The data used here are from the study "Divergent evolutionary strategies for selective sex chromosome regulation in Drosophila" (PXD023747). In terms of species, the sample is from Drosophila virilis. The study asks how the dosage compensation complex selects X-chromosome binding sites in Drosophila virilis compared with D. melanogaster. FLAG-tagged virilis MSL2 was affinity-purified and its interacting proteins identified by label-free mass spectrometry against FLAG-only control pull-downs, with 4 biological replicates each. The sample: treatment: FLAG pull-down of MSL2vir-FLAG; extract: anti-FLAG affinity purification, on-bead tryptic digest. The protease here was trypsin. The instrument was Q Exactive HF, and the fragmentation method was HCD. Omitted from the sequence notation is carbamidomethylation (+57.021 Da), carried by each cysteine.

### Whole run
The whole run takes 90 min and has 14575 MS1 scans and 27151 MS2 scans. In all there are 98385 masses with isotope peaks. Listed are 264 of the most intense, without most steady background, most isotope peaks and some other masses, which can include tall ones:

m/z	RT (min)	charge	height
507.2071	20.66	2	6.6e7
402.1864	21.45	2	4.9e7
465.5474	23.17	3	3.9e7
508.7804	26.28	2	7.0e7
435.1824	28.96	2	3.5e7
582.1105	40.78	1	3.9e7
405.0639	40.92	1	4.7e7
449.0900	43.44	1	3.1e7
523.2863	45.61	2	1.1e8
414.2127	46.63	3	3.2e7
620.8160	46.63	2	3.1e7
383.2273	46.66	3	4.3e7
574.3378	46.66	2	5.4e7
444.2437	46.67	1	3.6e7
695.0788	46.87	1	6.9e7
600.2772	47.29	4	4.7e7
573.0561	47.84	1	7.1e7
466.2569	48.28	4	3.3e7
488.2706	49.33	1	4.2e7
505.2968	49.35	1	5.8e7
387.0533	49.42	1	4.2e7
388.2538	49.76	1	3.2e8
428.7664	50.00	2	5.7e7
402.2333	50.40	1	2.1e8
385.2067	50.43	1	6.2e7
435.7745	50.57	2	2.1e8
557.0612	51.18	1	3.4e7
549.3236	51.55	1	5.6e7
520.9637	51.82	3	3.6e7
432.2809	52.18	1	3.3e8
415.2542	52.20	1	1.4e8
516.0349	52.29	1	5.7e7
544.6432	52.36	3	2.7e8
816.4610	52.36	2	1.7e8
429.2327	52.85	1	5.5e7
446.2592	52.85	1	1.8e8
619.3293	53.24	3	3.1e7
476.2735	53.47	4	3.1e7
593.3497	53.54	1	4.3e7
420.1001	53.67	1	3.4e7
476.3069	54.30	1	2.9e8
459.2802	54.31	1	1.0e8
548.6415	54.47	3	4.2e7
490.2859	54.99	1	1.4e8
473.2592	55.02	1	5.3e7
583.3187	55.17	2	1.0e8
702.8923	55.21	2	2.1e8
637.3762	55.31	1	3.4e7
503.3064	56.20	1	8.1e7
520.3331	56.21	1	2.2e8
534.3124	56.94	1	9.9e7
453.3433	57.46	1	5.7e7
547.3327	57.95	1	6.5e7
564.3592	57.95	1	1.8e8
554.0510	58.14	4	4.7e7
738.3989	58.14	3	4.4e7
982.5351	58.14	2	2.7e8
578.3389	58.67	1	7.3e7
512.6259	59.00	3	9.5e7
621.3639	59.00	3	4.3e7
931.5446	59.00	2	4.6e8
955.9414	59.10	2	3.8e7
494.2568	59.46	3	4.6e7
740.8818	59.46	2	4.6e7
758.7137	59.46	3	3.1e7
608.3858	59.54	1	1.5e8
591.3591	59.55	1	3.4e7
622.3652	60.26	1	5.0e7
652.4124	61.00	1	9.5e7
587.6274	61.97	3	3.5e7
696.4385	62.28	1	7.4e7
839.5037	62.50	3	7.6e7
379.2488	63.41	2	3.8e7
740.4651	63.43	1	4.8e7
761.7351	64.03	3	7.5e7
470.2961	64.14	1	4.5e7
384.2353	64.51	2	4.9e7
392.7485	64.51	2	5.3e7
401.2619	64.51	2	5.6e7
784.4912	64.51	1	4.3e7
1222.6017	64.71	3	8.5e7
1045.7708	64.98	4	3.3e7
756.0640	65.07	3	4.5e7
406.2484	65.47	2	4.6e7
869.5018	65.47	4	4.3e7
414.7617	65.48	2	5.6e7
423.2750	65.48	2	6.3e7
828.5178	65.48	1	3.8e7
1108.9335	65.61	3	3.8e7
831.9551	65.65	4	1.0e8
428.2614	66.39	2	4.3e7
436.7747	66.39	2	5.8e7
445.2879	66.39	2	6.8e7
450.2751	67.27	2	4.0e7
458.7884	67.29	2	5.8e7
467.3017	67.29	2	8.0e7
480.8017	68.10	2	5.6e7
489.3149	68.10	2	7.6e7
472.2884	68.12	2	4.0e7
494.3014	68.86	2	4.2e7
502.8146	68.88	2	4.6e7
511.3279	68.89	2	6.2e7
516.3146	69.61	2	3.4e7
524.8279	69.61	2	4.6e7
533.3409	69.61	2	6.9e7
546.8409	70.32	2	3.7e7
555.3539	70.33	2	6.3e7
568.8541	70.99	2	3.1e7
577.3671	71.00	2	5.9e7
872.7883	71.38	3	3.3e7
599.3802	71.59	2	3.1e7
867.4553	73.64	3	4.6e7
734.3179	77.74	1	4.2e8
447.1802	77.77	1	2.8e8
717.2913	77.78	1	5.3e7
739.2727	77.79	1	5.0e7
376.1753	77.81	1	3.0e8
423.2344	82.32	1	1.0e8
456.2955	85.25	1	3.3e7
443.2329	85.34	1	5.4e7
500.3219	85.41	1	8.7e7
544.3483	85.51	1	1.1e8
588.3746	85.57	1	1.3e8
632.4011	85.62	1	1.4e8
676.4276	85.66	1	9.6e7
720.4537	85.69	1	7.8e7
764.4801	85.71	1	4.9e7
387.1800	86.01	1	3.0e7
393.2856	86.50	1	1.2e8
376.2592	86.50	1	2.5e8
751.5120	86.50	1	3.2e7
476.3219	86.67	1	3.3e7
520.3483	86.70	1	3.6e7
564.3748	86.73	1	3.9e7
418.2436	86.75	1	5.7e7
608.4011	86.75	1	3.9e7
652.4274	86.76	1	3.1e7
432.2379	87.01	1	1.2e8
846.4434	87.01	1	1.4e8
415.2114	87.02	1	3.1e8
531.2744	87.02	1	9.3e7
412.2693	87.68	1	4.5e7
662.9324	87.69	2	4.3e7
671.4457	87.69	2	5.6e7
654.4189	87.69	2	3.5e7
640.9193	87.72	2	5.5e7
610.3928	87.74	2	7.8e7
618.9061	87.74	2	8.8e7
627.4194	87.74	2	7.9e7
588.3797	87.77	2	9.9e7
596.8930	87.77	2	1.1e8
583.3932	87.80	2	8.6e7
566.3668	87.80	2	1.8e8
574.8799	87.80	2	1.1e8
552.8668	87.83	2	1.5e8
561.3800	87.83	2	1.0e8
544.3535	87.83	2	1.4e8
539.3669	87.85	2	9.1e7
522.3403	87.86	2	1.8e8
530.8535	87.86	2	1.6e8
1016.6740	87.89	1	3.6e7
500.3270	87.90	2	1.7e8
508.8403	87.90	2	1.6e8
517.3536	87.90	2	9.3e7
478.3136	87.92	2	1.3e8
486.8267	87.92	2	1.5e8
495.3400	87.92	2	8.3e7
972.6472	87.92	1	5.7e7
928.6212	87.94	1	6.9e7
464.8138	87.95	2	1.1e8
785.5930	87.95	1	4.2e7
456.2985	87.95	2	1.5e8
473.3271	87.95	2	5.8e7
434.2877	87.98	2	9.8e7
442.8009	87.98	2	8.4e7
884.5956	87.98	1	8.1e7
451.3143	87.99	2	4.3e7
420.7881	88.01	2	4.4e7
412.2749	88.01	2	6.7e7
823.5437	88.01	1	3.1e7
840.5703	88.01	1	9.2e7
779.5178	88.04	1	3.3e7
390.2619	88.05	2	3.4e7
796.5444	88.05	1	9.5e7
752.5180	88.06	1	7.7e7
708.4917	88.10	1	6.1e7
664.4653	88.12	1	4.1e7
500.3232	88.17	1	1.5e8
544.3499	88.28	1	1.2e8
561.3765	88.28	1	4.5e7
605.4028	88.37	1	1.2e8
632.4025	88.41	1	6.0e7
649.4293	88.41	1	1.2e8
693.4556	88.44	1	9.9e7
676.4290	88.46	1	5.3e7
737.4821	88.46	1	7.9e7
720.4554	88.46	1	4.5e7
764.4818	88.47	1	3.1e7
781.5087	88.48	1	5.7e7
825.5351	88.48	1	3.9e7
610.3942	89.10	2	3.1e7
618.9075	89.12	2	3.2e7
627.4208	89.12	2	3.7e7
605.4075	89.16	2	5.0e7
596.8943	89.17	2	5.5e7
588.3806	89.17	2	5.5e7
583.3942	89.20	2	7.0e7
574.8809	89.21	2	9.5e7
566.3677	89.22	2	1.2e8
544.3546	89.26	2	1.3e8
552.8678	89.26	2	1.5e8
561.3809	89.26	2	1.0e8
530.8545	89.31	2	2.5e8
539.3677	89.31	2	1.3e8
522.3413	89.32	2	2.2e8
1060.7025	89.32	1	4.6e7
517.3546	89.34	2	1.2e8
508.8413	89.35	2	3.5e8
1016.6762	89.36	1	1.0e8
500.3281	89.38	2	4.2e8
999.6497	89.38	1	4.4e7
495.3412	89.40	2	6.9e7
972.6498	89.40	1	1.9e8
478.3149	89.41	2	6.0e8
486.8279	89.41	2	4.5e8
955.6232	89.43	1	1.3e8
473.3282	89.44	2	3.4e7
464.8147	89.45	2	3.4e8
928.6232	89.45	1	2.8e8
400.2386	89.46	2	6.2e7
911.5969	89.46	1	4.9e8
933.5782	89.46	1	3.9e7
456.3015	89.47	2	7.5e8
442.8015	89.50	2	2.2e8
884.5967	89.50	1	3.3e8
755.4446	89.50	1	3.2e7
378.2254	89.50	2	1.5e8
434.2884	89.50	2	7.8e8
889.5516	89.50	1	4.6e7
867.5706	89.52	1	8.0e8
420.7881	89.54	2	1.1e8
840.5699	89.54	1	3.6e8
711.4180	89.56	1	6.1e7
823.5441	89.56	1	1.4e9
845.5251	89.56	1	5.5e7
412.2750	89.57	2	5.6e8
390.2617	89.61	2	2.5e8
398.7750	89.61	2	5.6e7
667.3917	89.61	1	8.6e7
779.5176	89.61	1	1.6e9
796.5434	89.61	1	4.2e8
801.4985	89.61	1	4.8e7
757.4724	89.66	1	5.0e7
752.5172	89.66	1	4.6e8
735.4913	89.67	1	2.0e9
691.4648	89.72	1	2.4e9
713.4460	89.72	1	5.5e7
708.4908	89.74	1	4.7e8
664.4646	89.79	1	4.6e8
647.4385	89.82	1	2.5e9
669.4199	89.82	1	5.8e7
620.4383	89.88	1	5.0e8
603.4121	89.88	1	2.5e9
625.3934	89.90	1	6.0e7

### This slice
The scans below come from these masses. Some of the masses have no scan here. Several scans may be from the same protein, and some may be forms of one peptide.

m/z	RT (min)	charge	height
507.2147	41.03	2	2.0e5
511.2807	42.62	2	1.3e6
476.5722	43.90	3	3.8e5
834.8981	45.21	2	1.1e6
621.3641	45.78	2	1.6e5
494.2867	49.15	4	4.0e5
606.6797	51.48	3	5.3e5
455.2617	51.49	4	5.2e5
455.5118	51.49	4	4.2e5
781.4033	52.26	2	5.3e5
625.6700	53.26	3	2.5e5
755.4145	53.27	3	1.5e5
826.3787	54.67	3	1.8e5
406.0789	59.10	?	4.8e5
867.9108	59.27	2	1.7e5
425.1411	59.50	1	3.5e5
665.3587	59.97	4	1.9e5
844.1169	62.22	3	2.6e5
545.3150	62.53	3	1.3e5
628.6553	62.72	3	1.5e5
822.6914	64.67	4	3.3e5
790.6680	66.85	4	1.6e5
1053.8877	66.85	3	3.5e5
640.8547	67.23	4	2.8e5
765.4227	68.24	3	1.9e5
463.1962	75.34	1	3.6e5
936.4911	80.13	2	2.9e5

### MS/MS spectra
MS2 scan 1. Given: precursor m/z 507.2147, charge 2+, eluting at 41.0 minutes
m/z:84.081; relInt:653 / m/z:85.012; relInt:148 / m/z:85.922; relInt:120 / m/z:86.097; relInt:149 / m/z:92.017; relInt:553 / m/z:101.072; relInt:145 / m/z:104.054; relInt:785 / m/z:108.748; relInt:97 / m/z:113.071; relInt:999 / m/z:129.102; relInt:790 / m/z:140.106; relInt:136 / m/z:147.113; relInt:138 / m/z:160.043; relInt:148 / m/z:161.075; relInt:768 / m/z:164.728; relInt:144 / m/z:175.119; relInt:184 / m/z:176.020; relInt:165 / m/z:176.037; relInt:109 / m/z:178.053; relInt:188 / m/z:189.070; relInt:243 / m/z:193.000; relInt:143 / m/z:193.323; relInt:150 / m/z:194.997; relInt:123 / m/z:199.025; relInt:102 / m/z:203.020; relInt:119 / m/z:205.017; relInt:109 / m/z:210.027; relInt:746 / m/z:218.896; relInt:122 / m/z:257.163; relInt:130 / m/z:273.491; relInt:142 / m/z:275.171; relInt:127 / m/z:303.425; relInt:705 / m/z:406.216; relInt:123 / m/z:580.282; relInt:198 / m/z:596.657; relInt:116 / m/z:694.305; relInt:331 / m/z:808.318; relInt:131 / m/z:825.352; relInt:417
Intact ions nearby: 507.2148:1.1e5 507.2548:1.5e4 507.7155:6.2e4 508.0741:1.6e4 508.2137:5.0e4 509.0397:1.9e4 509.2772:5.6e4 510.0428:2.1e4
Annotation: 147.113 (y1+ +K), 275.171 (y2+ +Q), 406.216 (y3+ +M), 580.282 (y5+ +SS), 694.305 (y6+ +N), 825.352 (y7+ +M), 189.070 (b2+ +GM), 129.102 (y1-H2O+), 257.163 (y2-H2O+), 808.318 (y7-NH3+), 161.075 (a2+), 84.081 (immonium K-NH3), 101.072 (immonium Q), 104.054 (immonium M)
Sequence: GMMNSSMQK, probability 0.99
Protein: Uncharacterized protein, isoform B (Dvir\GJ21224, D0Z786)

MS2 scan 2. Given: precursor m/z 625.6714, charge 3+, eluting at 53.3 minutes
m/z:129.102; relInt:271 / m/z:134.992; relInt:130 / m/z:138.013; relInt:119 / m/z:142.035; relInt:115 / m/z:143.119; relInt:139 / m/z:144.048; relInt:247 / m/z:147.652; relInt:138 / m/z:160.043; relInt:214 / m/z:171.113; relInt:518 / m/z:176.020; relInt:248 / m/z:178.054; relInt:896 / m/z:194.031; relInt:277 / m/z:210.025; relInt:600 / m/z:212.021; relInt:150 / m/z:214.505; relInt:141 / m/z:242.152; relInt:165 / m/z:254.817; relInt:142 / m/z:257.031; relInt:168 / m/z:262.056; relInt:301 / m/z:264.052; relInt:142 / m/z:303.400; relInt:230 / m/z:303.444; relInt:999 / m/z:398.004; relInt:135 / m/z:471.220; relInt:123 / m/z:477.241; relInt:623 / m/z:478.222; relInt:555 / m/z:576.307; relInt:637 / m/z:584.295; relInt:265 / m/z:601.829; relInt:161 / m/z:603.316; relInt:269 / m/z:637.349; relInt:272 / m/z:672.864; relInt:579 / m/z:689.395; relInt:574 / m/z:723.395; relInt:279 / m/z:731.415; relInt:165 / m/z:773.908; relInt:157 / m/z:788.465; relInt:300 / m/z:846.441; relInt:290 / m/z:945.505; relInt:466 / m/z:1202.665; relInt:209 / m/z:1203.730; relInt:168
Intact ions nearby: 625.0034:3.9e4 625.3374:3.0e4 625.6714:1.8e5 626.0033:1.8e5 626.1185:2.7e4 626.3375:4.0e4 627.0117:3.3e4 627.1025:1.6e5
Annotation: 603.316 (y7+), 731.415 (y8+ +K), 846.441 (y9+ +D), 945.505 (y10+ +V), 1202.665 (y13+ +GSI), 601.829 (y13++), 637.349 (y14++ +A), 672.864 (y15++ +A), 723.395 (y16++ +T), 773.908 (y17++ +T), 171.113 (b2+ +LG), 242.152 (b3+ +A), 584.295 (b7-H2O+), 143.119 (a2+)
Sequence: LGASTTAAGSIVDKAAAAGSR, probability 0.99
Protein: PHD-type domain-containing protein (Dvir\GJ14017, B4LC34)

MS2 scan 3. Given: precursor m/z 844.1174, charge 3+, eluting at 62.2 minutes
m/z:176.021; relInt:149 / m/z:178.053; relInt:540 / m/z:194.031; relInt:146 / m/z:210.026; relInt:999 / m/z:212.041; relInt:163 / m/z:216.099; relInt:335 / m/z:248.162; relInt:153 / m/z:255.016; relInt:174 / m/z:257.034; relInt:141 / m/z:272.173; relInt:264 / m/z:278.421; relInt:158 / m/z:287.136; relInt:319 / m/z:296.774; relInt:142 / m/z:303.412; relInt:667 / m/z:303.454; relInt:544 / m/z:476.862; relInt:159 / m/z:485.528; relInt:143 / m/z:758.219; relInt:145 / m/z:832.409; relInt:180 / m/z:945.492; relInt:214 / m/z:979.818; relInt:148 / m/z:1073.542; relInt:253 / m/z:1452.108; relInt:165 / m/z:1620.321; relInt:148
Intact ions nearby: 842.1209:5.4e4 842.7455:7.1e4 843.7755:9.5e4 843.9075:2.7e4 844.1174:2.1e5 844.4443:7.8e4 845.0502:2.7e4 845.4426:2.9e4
Annotation: 248.162 (y2+ +TK), 832.409 (y7+), 945.492 (y8+ +L), 1073.542 (y9+ +Q), 216.099 (b2+ +SQ), 287.136 (b3+ +A)
Sequence: SQAVDSNKLEGLTLQLNQNLDTK as its M+1 isotope, probability 0.85 / none of these, probability 0.15
Protein: Uncharacterized protein, isoform B (Dvir\GJ21224, D0Z786)

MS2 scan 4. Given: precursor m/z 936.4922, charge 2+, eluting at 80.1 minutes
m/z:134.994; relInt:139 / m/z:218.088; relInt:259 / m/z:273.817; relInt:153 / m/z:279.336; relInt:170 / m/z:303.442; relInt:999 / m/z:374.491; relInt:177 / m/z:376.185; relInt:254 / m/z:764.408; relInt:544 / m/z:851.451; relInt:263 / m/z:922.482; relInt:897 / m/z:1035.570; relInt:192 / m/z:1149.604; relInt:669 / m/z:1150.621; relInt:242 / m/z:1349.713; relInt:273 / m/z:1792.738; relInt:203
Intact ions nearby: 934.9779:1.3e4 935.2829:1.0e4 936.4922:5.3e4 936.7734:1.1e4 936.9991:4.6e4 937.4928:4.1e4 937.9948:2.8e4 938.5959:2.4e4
Annotation: 764.408 (y6+), 851.451 (y7+ +S), 922.482 (y8+ +A), 1035.570 (y9+ +L), 1149.604 (y10+ +N), 1349.713 (y12+ +SL), 376.185 (b3+ +FDL)
Sequence: FDLFSLNLASPFTMLR, probability 0.90
Protein: Uncharacterized protein, isoform A (Dvir\GJ14541, B4MC03)

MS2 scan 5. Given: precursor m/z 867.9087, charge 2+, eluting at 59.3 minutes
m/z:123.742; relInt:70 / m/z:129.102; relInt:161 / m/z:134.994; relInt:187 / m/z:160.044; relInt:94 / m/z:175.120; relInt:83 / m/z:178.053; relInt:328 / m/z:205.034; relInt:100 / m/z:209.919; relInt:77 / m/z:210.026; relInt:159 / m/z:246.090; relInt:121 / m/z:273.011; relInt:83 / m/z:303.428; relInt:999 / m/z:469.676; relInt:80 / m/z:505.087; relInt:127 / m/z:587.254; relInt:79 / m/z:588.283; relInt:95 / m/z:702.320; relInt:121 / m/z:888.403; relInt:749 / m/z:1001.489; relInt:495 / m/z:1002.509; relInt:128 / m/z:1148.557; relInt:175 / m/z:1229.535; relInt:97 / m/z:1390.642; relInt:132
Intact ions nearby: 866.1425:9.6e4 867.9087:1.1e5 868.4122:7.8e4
Annotation: 175.120 (y1+ +R), 588.283 (y5+), 702.320 (y6+ +N), 888.403 (y7+ +W), 1001.489 (y8+ +I), 1148.557 (y9+ +F), 1390.642 (y11+ +NQ), 246.090 (b3+ +MGG), 587.254 (b6+ +VNQ)
Sequence: MGGVNQFIWNNNANR, probability 0.99
Protein: Uncharacterized protein, isoform B (Dvir\GJ21224, D0Z786)

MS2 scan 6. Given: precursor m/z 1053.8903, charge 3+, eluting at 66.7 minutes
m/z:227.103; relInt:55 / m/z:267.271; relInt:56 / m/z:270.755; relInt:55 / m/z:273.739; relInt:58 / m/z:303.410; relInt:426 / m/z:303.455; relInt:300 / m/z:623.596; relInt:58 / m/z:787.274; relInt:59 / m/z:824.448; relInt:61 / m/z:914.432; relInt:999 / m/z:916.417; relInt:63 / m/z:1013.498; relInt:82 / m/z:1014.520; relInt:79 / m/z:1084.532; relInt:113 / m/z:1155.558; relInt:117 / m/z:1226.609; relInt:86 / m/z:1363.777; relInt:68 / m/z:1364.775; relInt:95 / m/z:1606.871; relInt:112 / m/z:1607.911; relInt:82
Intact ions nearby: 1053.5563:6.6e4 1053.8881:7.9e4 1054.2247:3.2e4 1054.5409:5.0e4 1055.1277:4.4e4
Annotation: 914.432 (y8+), 1013.498 (y9+ +V), 1084.532 (y10+ +A), 1155.558 (y11+ +A), 1226.609 (y12+ +A), 824.448 (b8+), 1363.777 (b13+), 1606.871 (b15+ +NE), 227.103 (int. EP), 1364.775 (b13+ 13C)
Sequence: KVEPAAVEVIDLVNEPEVAAAVPNTPNSER as its M+2 isotope, probability 0.90
Protein: Uncharacterized protein, isoform A (Dvir\GJ14541, B4MC03)

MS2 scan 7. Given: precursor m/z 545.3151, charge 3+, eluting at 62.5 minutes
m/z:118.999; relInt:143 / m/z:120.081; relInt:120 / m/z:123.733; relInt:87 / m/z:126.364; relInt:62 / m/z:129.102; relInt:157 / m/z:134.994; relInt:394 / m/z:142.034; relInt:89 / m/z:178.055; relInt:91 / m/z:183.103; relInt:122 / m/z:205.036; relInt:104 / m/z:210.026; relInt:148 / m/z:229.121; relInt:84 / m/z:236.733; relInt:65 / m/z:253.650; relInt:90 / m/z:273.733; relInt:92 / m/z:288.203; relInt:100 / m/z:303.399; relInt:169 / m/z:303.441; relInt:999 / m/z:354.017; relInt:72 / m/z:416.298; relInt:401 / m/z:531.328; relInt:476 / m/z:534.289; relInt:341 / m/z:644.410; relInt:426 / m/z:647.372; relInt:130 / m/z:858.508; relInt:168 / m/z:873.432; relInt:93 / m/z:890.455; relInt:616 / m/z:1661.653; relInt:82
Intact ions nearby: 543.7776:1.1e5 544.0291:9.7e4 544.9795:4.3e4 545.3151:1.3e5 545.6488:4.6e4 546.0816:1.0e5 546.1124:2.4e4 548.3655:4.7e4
Annotation: 416.298 (y3+ +LRK), 531.328 (y4+ +D), 644.410 (y5+ +I), 858.508 (y7+ +DV), 534.289 (b4+), 647.372 (b5+ +L), 890.455 (b7+ +QD), 129.102 (y1-H2O+), 873.432 (b7-NH3+), 229.121 (int. ID), 120.081 (immonium F)
Sequence: VRFMLQDVIDLRK as its M+1 isotope, probability 0.99
Protein: Uncharacterized protein, isoform B (Dvir\GJ21224, D0Z786)

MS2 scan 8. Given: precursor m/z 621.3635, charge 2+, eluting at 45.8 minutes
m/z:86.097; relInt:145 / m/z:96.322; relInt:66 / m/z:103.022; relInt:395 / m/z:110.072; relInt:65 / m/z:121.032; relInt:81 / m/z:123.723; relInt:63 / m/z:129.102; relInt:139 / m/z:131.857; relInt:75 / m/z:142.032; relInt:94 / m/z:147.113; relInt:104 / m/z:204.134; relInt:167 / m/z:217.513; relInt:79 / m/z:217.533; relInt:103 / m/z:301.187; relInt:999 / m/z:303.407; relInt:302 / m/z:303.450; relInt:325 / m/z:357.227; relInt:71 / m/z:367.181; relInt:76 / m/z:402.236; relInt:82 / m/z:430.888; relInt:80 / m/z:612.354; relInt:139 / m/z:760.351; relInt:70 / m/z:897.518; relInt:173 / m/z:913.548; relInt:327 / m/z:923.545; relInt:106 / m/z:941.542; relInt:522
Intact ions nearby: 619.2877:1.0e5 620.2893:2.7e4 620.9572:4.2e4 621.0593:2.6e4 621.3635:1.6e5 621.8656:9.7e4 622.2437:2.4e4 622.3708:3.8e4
Annotation: 147.113 (y1+ +K), 204.134 (y2+ +G), 301.187 (y3+ +P), 402.236 (y4+ +T), 357.227 (b3+ +SIR), 941.542 (b9+), 129.102 (y1-H2O+), 913.548 (a9+), 612.354 (precursor-H2O++), 86.097 (immonium L/I)
Sequence: SIRPTATLTPGK, probability 0.90
Protein: Uncharacterized protein, isoform A (Dvir\GJ14541, B4MC03)

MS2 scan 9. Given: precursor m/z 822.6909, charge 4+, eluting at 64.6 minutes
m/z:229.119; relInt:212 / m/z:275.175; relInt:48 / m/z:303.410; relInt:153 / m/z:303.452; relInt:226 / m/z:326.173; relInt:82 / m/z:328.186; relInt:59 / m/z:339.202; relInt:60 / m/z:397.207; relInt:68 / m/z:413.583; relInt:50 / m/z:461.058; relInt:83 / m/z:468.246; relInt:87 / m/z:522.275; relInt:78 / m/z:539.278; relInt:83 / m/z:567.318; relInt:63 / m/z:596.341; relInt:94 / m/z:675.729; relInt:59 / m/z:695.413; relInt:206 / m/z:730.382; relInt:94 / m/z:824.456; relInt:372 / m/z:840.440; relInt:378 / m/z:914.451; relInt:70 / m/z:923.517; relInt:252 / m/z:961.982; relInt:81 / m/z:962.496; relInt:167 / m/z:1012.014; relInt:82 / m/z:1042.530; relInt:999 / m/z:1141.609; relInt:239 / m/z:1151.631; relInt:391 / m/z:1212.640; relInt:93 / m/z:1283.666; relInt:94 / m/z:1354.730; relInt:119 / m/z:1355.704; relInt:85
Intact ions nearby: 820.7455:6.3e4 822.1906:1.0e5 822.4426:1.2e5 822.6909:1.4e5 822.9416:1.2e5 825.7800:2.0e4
Annotation: 730.382 (y6+), 1042.530 (y9+ +PNT), 1141.609 (y10+ +V), 1212.640 (y11+ +A), 1283.666 (y12+ +A), 1354.730 (y13+ +A), 840.440 (y16++ +PEV), 961.982 (y18++ +NE), 596.341 (b6+), 695.413 (b7+ +V), 824.456 (b8+ +E), 923.517 (b9+ +V), 1151.631 (b11+ +ID), 339.202 (b3-H2O+), 567.318 (b11-H2O++), 229.119 (int. VE), 326.173 (int. VEP), 328.186 (int. VEV), 397.207 (int. VEPA), 468.246 (int. PAAVE)
Sequence: KVEPAAVEVIDLVNEPEVAAAVPNTPNSERK as its M+2 isotope, probability 0.90
Protein: Uncharacterized protein, isoform A (Dvir\GJ14541, B4MC03)

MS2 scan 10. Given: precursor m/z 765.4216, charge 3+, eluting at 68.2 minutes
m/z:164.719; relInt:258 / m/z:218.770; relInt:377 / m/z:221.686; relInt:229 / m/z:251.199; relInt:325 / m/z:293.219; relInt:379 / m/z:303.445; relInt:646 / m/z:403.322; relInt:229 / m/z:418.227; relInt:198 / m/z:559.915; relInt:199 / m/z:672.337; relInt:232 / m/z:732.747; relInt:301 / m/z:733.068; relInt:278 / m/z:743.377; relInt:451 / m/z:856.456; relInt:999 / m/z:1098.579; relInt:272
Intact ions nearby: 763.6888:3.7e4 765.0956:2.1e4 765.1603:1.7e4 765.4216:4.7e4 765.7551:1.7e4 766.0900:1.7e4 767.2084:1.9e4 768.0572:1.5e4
Annotation: 672.337 (y5+), 743.377 (y6+ +A), 856.456 (y7+ +L), 1098.579 (y9+ +EI)
Sequence: VPTVGKNTPSLTEILAFYQSK as its M+1 isotope, probability 0.60 / none of these, probability 0.40
Protein: Uncharacterized protein, isoform D (Dvir\GJ11920, B4LC04), if the peptide is right

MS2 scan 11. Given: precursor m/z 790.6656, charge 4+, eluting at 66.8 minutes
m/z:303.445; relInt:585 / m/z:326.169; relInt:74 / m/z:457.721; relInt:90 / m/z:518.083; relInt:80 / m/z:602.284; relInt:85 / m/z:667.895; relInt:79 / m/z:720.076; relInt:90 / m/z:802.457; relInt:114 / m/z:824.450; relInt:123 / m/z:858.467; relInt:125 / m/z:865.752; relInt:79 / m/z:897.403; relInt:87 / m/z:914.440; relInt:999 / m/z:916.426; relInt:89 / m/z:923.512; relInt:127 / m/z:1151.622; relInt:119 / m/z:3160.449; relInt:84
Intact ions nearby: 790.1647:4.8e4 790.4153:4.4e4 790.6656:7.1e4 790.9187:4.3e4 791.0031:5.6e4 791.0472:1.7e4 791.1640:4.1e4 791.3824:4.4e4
Annotation: 602.284 (y5+), 914.440 (y8+ +PNT), 457.721 (y8++), 824.450 (b8+), 923.512 (b9+ +V), 1151.622 (b11+ +ID), 897.403 (y8-NH3+), 326.169 (int. VEP)
Sequence: KVEPAAVEVIDLVNEPEVAAAVPNTPNSER as its M+2 isotope, probability 0.50 / KVEPAAVEVIDLVN[+0.9840]EPEVAAAVPNTPNSER as its M+1 isotope, probability 0.10 / none of these, probability 0.40
The 1 Da shift has two readings: isotope or deamidation.
Protein: Uncharacterized protein, isoform A (Dvir\GJ14541, B4MC03), if the peptide is right

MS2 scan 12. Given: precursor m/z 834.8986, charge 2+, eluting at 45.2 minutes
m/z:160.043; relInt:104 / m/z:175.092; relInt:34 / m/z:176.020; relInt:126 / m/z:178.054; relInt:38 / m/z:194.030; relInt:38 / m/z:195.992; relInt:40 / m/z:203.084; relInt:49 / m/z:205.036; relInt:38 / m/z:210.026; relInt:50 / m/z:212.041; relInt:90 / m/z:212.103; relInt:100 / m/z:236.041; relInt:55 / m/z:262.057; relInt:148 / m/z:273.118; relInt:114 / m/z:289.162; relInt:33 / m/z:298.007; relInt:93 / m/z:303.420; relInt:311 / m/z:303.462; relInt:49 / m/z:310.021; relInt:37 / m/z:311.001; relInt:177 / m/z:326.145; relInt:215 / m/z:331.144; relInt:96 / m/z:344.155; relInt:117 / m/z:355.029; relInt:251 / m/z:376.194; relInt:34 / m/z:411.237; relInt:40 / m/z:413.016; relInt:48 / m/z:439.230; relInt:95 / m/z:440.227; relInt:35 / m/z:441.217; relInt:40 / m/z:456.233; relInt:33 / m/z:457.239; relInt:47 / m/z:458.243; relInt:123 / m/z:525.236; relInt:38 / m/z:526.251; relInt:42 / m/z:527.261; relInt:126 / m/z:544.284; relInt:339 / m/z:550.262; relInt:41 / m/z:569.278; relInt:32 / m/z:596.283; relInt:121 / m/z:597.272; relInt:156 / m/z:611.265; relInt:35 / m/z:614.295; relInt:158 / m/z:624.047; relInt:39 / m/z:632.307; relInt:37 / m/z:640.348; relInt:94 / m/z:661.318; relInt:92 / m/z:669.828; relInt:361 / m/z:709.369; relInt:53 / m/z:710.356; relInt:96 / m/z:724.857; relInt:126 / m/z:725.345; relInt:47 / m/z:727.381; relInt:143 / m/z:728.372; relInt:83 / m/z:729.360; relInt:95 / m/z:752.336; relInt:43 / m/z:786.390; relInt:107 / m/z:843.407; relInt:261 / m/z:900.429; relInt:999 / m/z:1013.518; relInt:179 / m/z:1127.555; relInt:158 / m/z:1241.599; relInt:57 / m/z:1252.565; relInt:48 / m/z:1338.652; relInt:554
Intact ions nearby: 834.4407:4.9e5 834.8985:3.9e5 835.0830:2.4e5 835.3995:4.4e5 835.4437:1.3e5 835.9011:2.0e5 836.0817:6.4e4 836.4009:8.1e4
Annotation: 289.162 (y3+ +GGR), 376.194 (y4+ +S), 544.284 (y6+ +PA), 729.360 (y9+ +GGA), 786.390 (y10+ +G), 843.407 (y11+ +G), 900.429 (y12+ +G), 1013.518 (y13+ +L), 1127.555 (y14+ +N), 1241.599 (y15+ +N), 1338.652 (y16+ +P), 669.828 (y16++), 203.084 (b2+ +MA), 331.144 (b3+ +Q), 527.261 (y6-NH3+), 661.318 (y16-NH3++), 724.857 (y17-H2O++), 725.345 (y17-NH3++), 752.336 (b7-NH3+), 175.092 (a2+), 212.103 (int. PN), 273.118 (int. ASGG), 326.145 (int. PNN), 439.230 (int. PNNL)
Sequence: MAQPNNLGGGGGAPASGGR, probability 0.99
Protein: Uncharacterized protein, isoform A (Dvir\GJ14541, B4MC03)

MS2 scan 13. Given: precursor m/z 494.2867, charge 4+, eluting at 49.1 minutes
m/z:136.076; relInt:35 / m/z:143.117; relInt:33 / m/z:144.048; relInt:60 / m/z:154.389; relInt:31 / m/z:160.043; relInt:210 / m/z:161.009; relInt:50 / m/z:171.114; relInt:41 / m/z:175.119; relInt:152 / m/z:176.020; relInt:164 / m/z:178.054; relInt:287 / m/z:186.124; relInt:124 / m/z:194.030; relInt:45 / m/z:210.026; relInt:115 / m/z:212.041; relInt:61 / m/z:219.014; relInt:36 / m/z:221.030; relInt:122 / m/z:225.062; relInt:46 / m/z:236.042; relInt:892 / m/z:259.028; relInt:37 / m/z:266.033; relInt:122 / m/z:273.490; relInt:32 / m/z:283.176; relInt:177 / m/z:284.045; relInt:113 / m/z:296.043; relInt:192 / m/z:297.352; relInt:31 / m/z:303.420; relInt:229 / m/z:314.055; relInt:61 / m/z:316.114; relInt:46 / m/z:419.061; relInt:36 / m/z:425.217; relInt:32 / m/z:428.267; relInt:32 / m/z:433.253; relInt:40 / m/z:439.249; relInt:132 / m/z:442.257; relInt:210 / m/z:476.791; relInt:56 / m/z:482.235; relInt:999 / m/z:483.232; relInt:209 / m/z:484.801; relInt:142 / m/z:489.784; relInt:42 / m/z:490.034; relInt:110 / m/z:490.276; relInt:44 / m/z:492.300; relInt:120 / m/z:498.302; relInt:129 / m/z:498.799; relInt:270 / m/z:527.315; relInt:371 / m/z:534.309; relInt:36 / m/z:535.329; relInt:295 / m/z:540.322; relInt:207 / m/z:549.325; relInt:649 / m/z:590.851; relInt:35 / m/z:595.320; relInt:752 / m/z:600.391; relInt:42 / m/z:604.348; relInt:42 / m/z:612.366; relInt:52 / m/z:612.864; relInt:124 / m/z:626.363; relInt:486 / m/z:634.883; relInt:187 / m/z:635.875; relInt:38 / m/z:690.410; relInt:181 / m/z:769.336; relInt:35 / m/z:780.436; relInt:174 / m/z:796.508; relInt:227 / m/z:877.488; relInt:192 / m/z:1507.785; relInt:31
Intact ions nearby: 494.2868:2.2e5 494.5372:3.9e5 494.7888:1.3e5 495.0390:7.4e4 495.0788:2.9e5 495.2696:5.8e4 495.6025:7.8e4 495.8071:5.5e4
Annotation: 175.119 (y1+ +R), 425.217 (y3+ +SY), 482.235 (y4+ +G), 595.320 (y5+ +L), 780.436 (y7+ +GK), 877.488 (y8+ +P), 439.249 (y8++), 442.257 (b8++), 498.799 (b9++ +L), 549.325 (b10++ +T), 626.363 (b12++ +PG), 690.410 (b13++ +K), 498.302 (b14+++ +L), 433.253 (b8-H2O++), 540.322 (b10-H2O++), 489.784 (precursor-H2O++++), 490.034 (precursor-NH3++++), 143.117 (int. LG-CO), 171.114 (int. LG), 186.124 (int. GK), 283.176 (int. PGK), 136.076 (immonium Y)
Sequence: RSIRPTATLTPGKLGSYR, probability 0.99
Protein: Uncharacterized protein, isoform A (Dvir\GJ14541, B4MC03)

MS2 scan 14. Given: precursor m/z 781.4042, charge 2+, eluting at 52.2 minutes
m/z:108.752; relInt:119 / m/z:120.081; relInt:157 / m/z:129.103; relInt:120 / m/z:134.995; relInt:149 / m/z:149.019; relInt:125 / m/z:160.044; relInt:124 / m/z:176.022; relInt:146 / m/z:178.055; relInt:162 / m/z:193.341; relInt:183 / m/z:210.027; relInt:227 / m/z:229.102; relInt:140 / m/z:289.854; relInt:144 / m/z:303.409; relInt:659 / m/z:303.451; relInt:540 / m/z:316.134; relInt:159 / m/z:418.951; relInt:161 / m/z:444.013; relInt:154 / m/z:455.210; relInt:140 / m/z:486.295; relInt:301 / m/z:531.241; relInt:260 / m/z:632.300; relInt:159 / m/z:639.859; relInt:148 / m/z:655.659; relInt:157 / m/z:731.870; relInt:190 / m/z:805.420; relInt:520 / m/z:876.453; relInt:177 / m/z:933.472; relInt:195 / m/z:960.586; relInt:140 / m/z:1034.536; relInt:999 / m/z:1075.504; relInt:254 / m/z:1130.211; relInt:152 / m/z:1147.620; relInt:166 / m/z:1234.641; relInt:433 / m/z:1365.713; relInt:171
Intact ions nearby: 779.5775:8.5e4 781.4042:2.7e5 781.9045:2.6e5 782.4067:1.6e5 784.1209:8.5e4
Annotation: 805.420 (y9+), 876.453 (y10+ +A), 933.472 (y11+ +G), 1034.536 (y12+ +T), 1147.620 (y13+ +L), 1234.641 (y14+ +S), 731.870 (y16++ +PM), 316.134 (int. PMS)
Sequence: VPMSLTGAGAGGTTVSR, probability 0.90
Protein: Uncharacterized protein, isoform A (Dvir\GJ14541, B4MC03)

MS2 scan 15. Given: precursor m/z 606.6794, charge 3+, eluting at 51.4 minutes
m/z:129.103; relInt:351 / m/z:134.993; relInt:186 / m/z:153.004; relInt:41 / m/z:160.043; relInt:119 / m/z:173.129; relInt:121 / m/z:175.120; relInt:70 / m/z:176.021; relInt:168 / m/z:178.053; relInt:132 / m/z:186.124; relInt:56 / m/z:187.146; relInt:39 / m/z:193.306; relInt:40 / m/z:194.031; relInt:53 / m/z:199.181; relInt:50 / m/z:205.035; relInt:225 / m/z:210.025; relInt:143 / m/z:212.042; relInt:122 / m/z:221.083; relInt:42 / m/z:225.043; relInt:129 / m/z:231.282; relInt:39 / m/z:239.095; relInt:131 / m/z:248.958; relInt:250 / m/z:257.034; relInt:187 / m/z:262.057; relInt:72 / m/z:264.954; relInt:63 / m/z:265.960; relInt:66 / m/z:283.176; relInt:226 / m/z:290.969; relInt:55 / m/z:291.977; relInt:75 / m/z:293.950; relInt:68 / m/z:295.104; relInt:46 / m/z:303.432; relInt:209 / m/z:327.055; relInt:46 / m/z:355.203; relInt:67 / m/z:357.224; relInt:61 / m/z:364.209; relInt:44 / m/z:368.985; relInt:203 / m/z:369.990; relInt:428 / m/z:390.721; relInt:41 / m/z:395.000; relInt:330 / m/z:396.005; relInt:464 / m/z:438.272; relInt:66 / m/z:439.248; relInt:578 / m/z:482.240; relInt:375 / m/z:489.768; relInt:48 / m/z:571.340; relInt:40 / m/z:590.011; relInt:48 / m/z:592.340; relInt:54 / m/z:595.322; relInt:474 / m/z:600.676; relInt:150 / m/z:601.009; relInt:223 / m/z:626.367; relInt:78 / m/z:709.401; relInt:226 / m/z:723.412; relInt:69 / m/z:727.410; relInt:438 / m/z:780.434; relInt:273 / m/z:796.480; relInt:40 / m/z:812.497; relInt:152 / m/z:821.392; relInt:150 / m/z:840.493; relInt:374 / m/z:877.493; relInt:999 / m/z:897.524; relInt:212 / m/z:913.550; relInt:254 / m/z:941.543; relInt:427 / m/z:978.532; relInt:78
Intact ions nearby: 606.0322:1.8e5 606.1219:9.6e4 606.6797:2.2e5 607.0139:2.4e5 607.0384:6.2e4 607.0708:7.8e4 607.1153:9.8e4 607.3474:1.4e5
Compared with scan 13, the neutral mass is about 156.10 Da lighter. Recurring here: that scan's y1+, y4+, y5+, y7+, y8+ and y8++. Moved by the same mass, divided by the ion's charge: scan 13's b8++ to 364.209 (b7++ here).
Annotation: 175.120 (y1+ +R), 482.240 (y4+ +GSY), 595.322 (y5+ +L), 723.412 (y6+ +K), 780.434 (y7+ +G), 390.721 (y7++), 877.493 (y8+ +P), 439.248 (y8++), 978.532 (y9+ +T), 489.768 (y9++), 357.224 (b3+ +SIR), 626.367 (b6+ +PTA), 727.410 (b7+ +T), 364.209 (b7++), 840.493 (b8+ +L), 941.543 (b9+ +T), 709.401 (b7-H2O+), 355.203 (b7-H2O++), 173.129 (a2+), 812.497 (a8+), 913.550 (a9+), 600.676 (precursor-H2O+++), 601.009 (precursor-NH3+++), 186.124 (int. GK), 283.176 (int. PGK)
Sequence: SIRPTATLTPGKLGSYR, probability 0.99
Protein: Uncharacterized protein, isoform A (Dvir\GJ14541, B4MC03)

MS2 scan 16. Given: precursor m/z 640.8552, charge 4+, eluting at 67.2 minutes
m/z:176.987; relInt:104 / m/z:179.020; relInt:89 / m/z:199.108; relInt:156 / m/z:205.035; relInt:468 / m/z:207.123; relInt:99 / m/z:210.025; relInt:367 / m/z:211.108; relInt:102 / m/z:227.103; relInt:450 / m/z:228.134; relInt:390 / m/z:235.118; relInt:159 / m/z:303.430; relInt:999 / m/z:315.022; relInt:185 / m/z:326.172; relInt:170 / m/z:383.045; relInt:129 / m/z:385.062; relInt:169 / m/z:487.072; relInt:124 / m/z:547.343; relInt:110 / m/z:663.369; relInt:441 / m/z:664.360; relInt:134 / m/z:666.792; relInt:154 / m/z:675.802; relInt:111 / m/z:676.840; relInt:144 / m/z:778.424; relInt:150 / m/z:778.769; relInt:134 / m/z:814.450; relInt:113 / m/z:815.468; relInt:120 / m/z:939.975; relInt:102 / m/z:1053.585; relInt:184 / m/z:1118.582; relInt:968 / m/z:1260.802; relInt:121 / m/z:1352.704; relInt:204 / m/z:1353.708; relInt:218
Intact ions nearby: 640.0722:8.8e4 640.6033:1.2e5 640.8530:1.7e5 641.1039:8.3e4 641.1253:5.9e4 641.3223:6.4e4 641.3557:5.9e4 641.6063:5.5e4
Annotation: 663.369 (y5+), 1118.582 (y9+), 1352.704 (y11+ +PH), 676.840 (y11++), 1053.585 (y18++), 228.134 (b2+ +VQ), 211.108 (b2-NH3+), 664.360 (b6-NH3+), 778.424 (b7-NH3+), 326.172 (int. PEV), 1353.708 (y11+ 13C)
Sequence: VQPEVKNVSILPHPNLMPLFMR as its M+1 isotope, probability 0.60 / none of these, probability 0.40
Protein: Uncharacterized protein, isoform B (Dvir\GJ21224, D0Z786), if the peptide is right

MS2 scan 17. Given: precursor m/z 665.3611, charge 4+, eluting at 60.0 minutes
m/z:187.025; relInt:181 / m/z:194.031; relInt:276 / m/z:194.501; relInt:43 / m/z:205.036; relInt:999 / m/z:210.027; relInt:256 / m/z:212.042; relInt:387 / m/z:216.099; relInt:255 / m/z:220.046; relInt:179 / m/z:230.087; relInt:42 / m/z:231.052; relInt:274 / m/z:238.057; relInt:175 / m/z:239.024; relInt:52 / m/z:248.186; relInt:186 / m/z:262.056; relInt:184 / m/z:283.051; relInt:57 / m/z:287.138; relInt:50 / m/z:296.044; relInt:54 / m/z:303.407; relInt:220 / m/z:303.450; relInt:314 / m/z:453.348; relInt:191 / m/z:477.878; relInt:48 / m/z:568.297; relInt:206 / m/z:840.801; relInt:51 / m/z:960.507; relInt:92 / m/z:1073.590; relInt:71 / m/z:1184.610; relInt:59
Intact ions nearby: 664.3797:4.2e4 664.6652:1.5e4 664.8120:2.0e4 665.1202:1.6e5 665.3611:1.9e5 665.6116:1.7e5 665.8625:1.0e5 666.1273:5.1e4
Annotation: 960.507 (y8+), 1073.590 (y9+ +L), 216.099 (b2+ +SQ), 287.138 (b3+ +A), 1184.610 (y10-NH3+)
Sequence: SQAVDSNKLEGLTLQLNQNLDTKK as its M+1 isotope, probability 0.60 / none of these, probability 0.40
Protein: Uncharacterized protein, isoform B (Dvir\GJ21224, D0Z786), if the peptide is right

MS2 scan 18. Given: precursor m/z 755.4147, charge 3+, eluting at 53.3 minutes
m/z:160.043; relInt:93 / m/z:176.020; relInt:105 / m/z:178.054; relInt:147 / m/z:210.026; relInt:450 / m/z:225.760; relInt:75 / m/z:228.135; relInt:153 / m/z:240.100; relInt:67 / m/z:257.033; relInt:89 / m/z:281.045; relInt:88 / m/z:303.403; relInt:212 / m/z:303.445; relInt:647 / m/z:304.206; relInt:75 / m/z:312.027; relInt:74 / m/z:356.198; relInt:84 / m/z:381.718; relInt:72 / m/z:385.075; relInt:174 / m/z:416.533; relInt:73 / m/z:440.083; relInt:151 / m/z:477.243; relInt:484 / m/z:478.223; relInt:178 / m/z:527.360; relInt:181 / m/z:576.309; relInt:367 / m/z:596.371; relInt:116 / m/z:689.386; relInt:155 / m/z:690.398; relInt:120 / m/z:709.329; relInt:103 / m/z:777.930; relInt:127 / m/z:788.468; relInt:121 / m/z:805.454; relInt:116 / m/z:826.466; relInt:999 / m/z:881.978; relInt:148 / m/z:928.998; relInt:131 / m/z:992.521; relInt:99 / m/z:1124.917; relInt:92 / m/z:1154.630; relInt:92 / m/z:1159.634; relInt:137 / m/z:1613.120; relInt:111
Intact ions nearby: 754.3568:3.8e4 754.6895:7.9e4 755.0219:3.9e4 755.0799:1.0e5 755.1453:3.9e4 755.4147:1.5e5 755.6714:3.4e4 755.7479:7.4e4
Annotation: 527.360 (y5+), 1159.634 (y11+), 777.930 (y15++), 826.466 (y16++ +P), 228.135 (b2+ +VQ), 356.198 (b3+ +Q), 881.978 (y17-NH3++)
Sequence: VQQQQPPNAINATMSKPALVK as its M+1 isotope, probability 0.90
Protein: PHD-type domain-containing protein (Dvir\GJ14017, B4LC34)

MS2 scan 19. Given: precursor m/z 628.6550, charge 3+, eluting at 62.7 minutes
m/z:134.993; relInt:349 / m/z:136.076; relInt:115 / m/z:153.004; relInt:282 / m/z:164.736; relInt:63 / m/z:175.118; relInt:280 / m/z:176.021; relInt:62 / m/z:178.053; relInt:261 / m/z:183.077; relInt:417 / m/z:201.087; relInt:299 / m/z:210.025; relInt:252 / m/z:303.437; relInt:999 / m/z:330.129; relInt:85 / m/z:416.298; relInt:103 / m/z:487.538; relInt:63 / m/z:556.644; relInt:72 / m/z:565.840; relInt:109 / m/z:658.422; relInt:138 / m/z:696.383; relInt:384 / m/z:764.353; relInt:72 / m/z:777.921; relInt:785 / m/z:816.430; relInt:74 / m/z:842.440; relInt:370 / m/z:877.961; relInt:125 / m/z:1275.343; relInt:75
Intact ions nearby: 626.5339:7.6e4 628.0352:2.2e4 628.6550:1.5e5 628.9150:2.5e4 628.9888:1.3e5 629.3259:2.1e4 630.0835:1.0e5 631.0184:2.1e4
Annotation: 175.118 (y1+ +R), 416.298 (y3+ +IK), 658.422 (y5+ +IE), 696.383 (y11++), 777.921 (y12++ +Y), 842.440 (y13++ +E), 877.961 (y14++ +A), 201.087 (b2+ +[+42.0106]-SA), 330.129 (b3+ +E), 183.077 (b2-H2O+), 136.076 (immonium Y)
Sequence: [+42.0106]-SAEYFDRLSDIEIKR, probability 0.99
Protein: LEM domain-containing protein (Dvir\GJ19700, B4MCI7)

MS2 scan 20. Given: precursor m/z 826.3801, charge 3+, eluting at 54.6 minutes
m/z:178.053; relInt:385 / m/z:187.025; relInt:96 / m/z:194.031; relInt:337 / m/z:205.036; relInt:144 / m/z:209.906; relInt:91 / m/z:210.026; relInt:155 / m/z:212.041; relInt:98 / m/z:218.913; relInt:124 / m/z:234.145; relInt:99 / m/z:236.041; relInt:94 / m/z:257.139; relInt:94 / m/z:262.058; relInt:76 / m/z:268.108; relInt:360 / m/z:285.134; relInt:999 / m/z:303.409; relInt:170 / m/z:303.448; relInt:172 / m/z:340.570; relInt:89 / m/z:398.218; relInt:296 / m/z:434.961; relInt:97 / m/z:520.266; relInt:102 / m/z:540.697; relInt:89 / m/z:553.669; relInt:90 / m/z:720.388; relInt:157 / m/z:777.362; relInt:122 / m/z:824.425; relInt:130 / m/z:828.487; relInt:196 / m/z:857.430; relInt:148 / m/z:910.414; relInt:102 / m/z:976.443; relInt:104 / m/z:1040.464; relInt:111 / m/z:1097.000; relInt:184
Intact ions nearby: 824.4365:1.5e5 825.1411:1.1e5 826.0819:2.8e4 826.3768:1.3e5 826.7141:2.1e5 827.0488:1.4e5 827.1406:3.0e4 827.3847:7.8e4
Annotation: 234.145 (y2+ +SK), 520.266 (y5+ +NAT), 720.388 (y7+ +SL), 1040.464 (y18++), 1097.000 (y19++ +L), 285.134 (b2+ +FH), 398.218 (b3+ +L), 257.139 (a2+)
Sequence: FHLESDYENENELHSLNATSK, probability 0.90
Protein: LEM domain-containing protein (Dvir\GJ19700, B4MCI7)

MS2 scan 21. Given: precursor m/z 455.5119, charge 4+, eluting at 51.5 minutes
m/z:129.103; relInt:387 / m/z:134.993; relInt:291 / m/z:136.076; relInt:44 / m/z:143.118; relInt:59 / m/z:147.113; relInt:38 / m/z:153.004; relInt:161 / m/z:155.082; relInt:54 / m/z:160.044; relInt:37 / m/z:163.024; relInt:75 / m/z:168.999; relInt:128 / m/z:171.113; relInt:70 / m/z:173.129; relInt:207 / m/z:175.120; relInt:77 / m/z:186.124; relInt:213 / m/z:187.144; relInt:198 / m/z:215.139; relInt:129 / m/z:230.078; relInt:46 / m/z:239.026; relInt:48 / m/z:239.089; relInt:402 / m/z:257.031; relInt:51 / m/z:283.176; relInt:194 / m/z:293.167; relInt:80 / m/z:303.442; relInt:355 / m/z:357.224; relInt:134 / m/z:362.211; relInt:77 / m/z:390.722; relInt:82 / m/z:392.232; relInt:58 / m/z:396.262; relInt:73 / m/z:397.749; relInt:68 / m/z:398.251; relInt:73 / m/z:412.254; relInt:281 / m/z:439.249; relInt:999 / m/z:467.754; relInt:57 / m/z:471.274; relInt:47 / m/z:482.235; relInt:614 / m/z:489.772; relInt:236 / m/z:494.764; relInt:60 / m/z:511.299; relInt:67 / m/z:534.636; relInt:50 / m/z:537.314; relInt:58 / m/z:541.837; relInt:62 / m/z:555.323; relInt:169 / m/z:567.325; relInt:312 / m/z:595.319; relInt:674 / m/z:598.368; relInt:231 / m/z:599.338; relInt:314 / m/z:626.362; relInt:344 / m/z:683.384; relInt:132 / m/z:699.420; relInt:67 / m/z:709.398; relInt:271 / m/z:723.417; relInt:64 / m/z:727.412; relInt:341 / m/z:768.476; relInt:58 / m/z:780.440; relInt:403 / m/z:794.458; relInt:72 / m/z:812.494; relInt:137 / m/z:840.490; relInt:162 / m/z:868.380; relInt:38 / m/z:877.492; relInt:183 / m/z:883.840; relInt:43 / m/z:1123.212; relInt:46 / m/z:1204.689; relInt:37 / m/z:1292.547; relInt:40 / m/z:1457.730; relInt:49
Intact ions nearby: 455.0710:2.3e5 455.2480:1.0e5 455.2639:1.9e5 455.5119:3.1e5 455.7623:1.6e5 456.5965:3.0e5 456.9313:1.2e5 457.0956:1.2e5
Annotation: 175.120 (y1+ +R), 482.235 (y4+ +GSY), 595.319 (y5+ +L), 723.417 (y6+ +K), 362.211 (y6++), 780.440 (y7+ +G), 390.722 (y7++), 877.492 (y8+ +P), 439.249 (y8++), 293.167 (y8+++), 489.772 (y9++ +T), 357.224 (b3+ +SIR), 555.323 (b5+ +PT), 626.362 (b6+ +A), 727.412 (b7+ +T), 840.490 (b8+ +L), 471.274 (b9++ +T), 537.314 (b5-H2O+), 709.398 (b7-H2O+), 173.129 (a2+), 598.368 (a6+), 699.420 (a7+), 812.494 (a8+), 143.118 (int. LG-CO), 155.082 (int. PG), 171.113 (int. LG), 186.124 (int. GK), 187.144 (int. TL-CO), 215.139 (int. TL), 283.176 (int. PGK), 396.262 (int. PGKL), 136.076 (immonium Y)
Sequence: SIRPTATLTPGKLGSYR as its M+1 isotope, probability 0.99
Protein: Uncharacterized protein, isoform A (Dvir\GJ14541, B4MC03)

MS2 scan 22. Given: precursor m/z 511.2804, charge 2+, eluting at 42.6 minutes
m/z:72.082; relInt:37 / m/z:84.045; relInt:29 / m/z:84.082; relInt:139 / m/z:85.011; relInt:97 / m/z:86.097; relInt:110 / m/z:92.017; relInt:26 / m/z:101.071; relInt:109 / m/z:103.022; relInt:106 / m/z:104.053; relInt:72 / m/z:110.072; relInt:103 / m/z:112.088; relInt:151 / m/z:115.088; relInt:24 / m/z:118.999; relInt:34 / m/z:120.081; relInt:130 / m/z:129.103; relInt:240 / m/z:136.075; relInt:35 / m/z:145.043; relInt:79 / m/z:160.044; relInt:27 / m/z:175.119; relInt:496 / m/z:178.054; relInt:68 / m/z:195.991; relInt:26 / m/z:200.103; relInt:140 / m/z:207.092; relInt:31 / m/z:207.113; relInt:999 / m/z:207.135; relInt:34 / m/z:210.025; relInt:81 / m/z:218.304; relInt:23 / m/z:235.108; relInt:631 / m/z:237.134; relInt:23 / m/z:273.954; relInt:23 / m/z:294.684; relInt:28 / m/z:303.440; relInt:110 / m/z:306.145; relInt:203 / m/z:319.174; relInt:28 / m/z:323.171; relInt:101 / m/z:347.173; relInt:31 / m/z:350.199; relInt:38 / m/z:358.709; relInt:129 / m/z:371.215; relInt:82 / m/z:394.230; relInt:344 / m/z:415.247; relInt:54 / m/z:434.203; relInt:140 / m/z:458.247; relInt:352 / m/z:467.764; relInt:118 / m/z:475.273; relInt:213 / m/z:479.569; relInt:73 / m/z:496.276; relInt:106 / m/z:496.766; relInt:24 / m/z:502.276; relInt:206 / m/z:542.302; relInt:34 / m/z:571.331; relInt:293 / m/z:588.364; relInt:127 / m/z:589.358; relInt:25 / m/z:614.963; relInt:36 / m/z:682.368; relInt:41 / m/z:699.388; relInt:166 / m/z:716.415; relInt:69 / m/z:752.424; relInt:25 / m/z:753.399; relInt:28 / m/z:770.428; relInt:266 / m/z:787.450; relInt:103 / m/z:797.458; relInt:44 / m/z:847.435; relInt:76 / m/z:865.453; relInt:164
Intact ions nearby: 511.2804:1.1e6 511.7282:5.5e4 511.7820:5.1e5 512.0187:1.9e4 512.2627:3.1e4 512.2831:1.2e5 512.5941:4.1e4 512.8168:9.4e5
Annotation: 175.119 (y1+ +R), 475.273 (y4+ +SGR), 588.364 (y5+ +I), 294.684 (y5++), 716.415 (y6+ +Q), 358.709 (y6++), 787.450 (y7+ +A), 394.230 (y7++), 467.764 (y8++ +F), 235.108 (b2+ +SF), 306.145 (b3+ +A), 434.203 (b4+ +Q), 847.435 (b8+), 371.215 (y3-NH3+), 458.247 (y4-NH3+), 571.331 (y5-NH3+), 699.388 (y6-NH3+), 350.199 (y6-NH3++), 770.428 (y7-NH3+), 207.113 (a2+), 502.276 (precursor-H2O++), 200.103 (int. AQ), 347.173 (int. FAQ), 84.045 (immonium Q-NH3), 86.097 (immonium L/I), 101.071 (immonium Q), 112.088 (immonium R-NH3), 120.081 (immonium F)
Sequence: SFAQISGRR, probability 0.99
Protein: Uncharacterized protein, isoform A (Dvir\GJ14541, B4MC03)

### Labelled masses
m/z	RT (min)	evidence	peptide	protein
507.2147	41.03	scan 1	GMMNSSMQK	Uncharacterized protein, isoform B (D0Z786)
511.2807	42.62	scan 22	SFAQISGRR	Uncharacterized protein, isoform A (B4MC03)
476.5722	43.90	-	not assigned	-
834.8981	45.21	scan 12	MAQPNNLGGGGGAPASGGR	Uncharacterized protein, isoform A (B4MC03)
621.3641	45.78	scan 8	SIRPTATLTPGK	Uncharacterized protein, isoform A (B4MC03)
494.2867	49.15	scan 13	RSIRPTATLTPGKLGSYR	Uncharacterized protein, isoform A (B4MC03)
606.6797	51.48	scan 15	SIRPTATLTPGKLGSYR	Uncharacterized protein, isoform A (B4MC03)
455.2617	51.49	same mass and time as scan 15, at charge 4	SIRPTATLTPGKLGSYR	Uncharacterized protein, isoform A (B4MC03)
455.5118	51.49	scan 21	SIRPTATLTPGKLGSYR as its M+1 isotope	Uncharacterized protein, isoform A (B4MC03)
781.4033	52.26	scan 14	VPMSLTGAGAGGTTVSR	Uncharacterized protein, isoform A (B4MC03)
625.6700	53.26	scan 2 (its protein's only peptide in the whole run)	LGASTTAAGSIVDKAAAAGSR	PHD-type domain-containing protein (B4LC34) (rests on one peptide)
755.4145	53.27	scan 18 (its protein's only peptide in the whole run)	VQQQQPPNAINATMSKPALVK as its M+1 isotope	PHD-type domain-containing protein (B4LC34) (rests on one peptide)
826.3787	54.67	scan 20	FHLESDYENENELHSLNATSK	LEM domain-containing protein (B4MCI7)
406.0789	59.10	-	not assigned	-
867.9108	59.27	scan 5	MGGVNQFIWNNNANR	Uncharacterized protein, isoform B (D0Z786)
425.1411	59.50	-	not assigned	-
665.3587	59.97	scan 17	SQAVDSNKLEGLTLQLNQNLDTKK as its M+1 isotope (uncertain)	Uncharacterized protein, isoform B (D0Z786), if the peptide is right
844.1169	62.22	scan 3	SQAVDSNKLEGLTLQLNQNLDTK as its M+1 isotope	Uncharacterized protein, isoform B (D0Z786)
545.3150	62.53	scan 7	VRFMLQDVIDLRK as its M+1 isotope	Uncharacterized protein, isoform B (D0Z786)
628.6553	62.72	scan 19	[+42.0106]-SAEYFDRLSDIEIKR	LEM domain-containing protein (B4MCI7)
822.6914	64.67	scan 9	KVEPAAVEVIDLVNEPEVAAAVPNTPNSERK as its M+2 isotope	Uncharacterized protein, isoform A (B4MC03)
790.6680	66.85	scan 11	KVEPAAVEVIDLVNEPEVAAAVPNTPNSER as its M+2 isotope (uncertain)	Uncharacterized protein, isoform A (B4MC03), if the peptide is right
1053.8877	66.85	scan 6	KVEPAAVEVIDLVNEPEVAAAVPNTPNSER as its M+2 isotope	Uncharacterized protein, isoform A (B4MC03)
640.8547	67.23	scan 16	VQPEVKNVSILPHPNLMPLFMR as its M+1 isotope (uncertain)	Uncharacterized protein, isoform B (D0Z786), if the peptide is right
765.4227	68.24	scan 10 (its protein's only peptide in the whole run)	VPTVGKNTPSLTEILAFYQSK as its M+1 isotope (uncertain)	Uncharacterized protein, isoform D (B4LC04), if the peptide is right (rests on one peptide)
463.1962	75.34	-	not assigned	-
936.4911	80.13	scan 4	FDLFSLNLASPFTMLR	Uncharacterized protein, isoform A (B4MC03)

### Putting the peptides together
- Scans 1, 3, 5 and 7: 4 peptides of Uncharacterized protein, isoform B (Dvir\GJ21224, D0Z786). These scans cover residues 1330-1342, 1473-1495, 1497-1511 and 1592-1600 of its 2032 residues. Scans 16 and 17 may belong here too.
- Scans 2 and 18: 2 peptides of PHD-type domain-containing protein (Dvir\GJ14017, B4LC34). These scans cover residues 2599-2619 and 2977-2997 of its 3001 residues.
- Scans 4, 6, 8, 9, 12, 13, 14, 15, 21 and 22: 9 peptides of Uncharacterized protein, isoform A (Dvir\GJ14541, B4MC03). These scans cover residues 5-23, 25-41, 195-225, 327-352 and 423-438 of its 548 residues. Scan 11 may belong here too.
- Scans 19 and 20: 2 peptides of LEM domain-containing protein (Dvir\GJ19700, B4MCI7). These scans cover residues 2-16 and 118-138 of its 641 residues.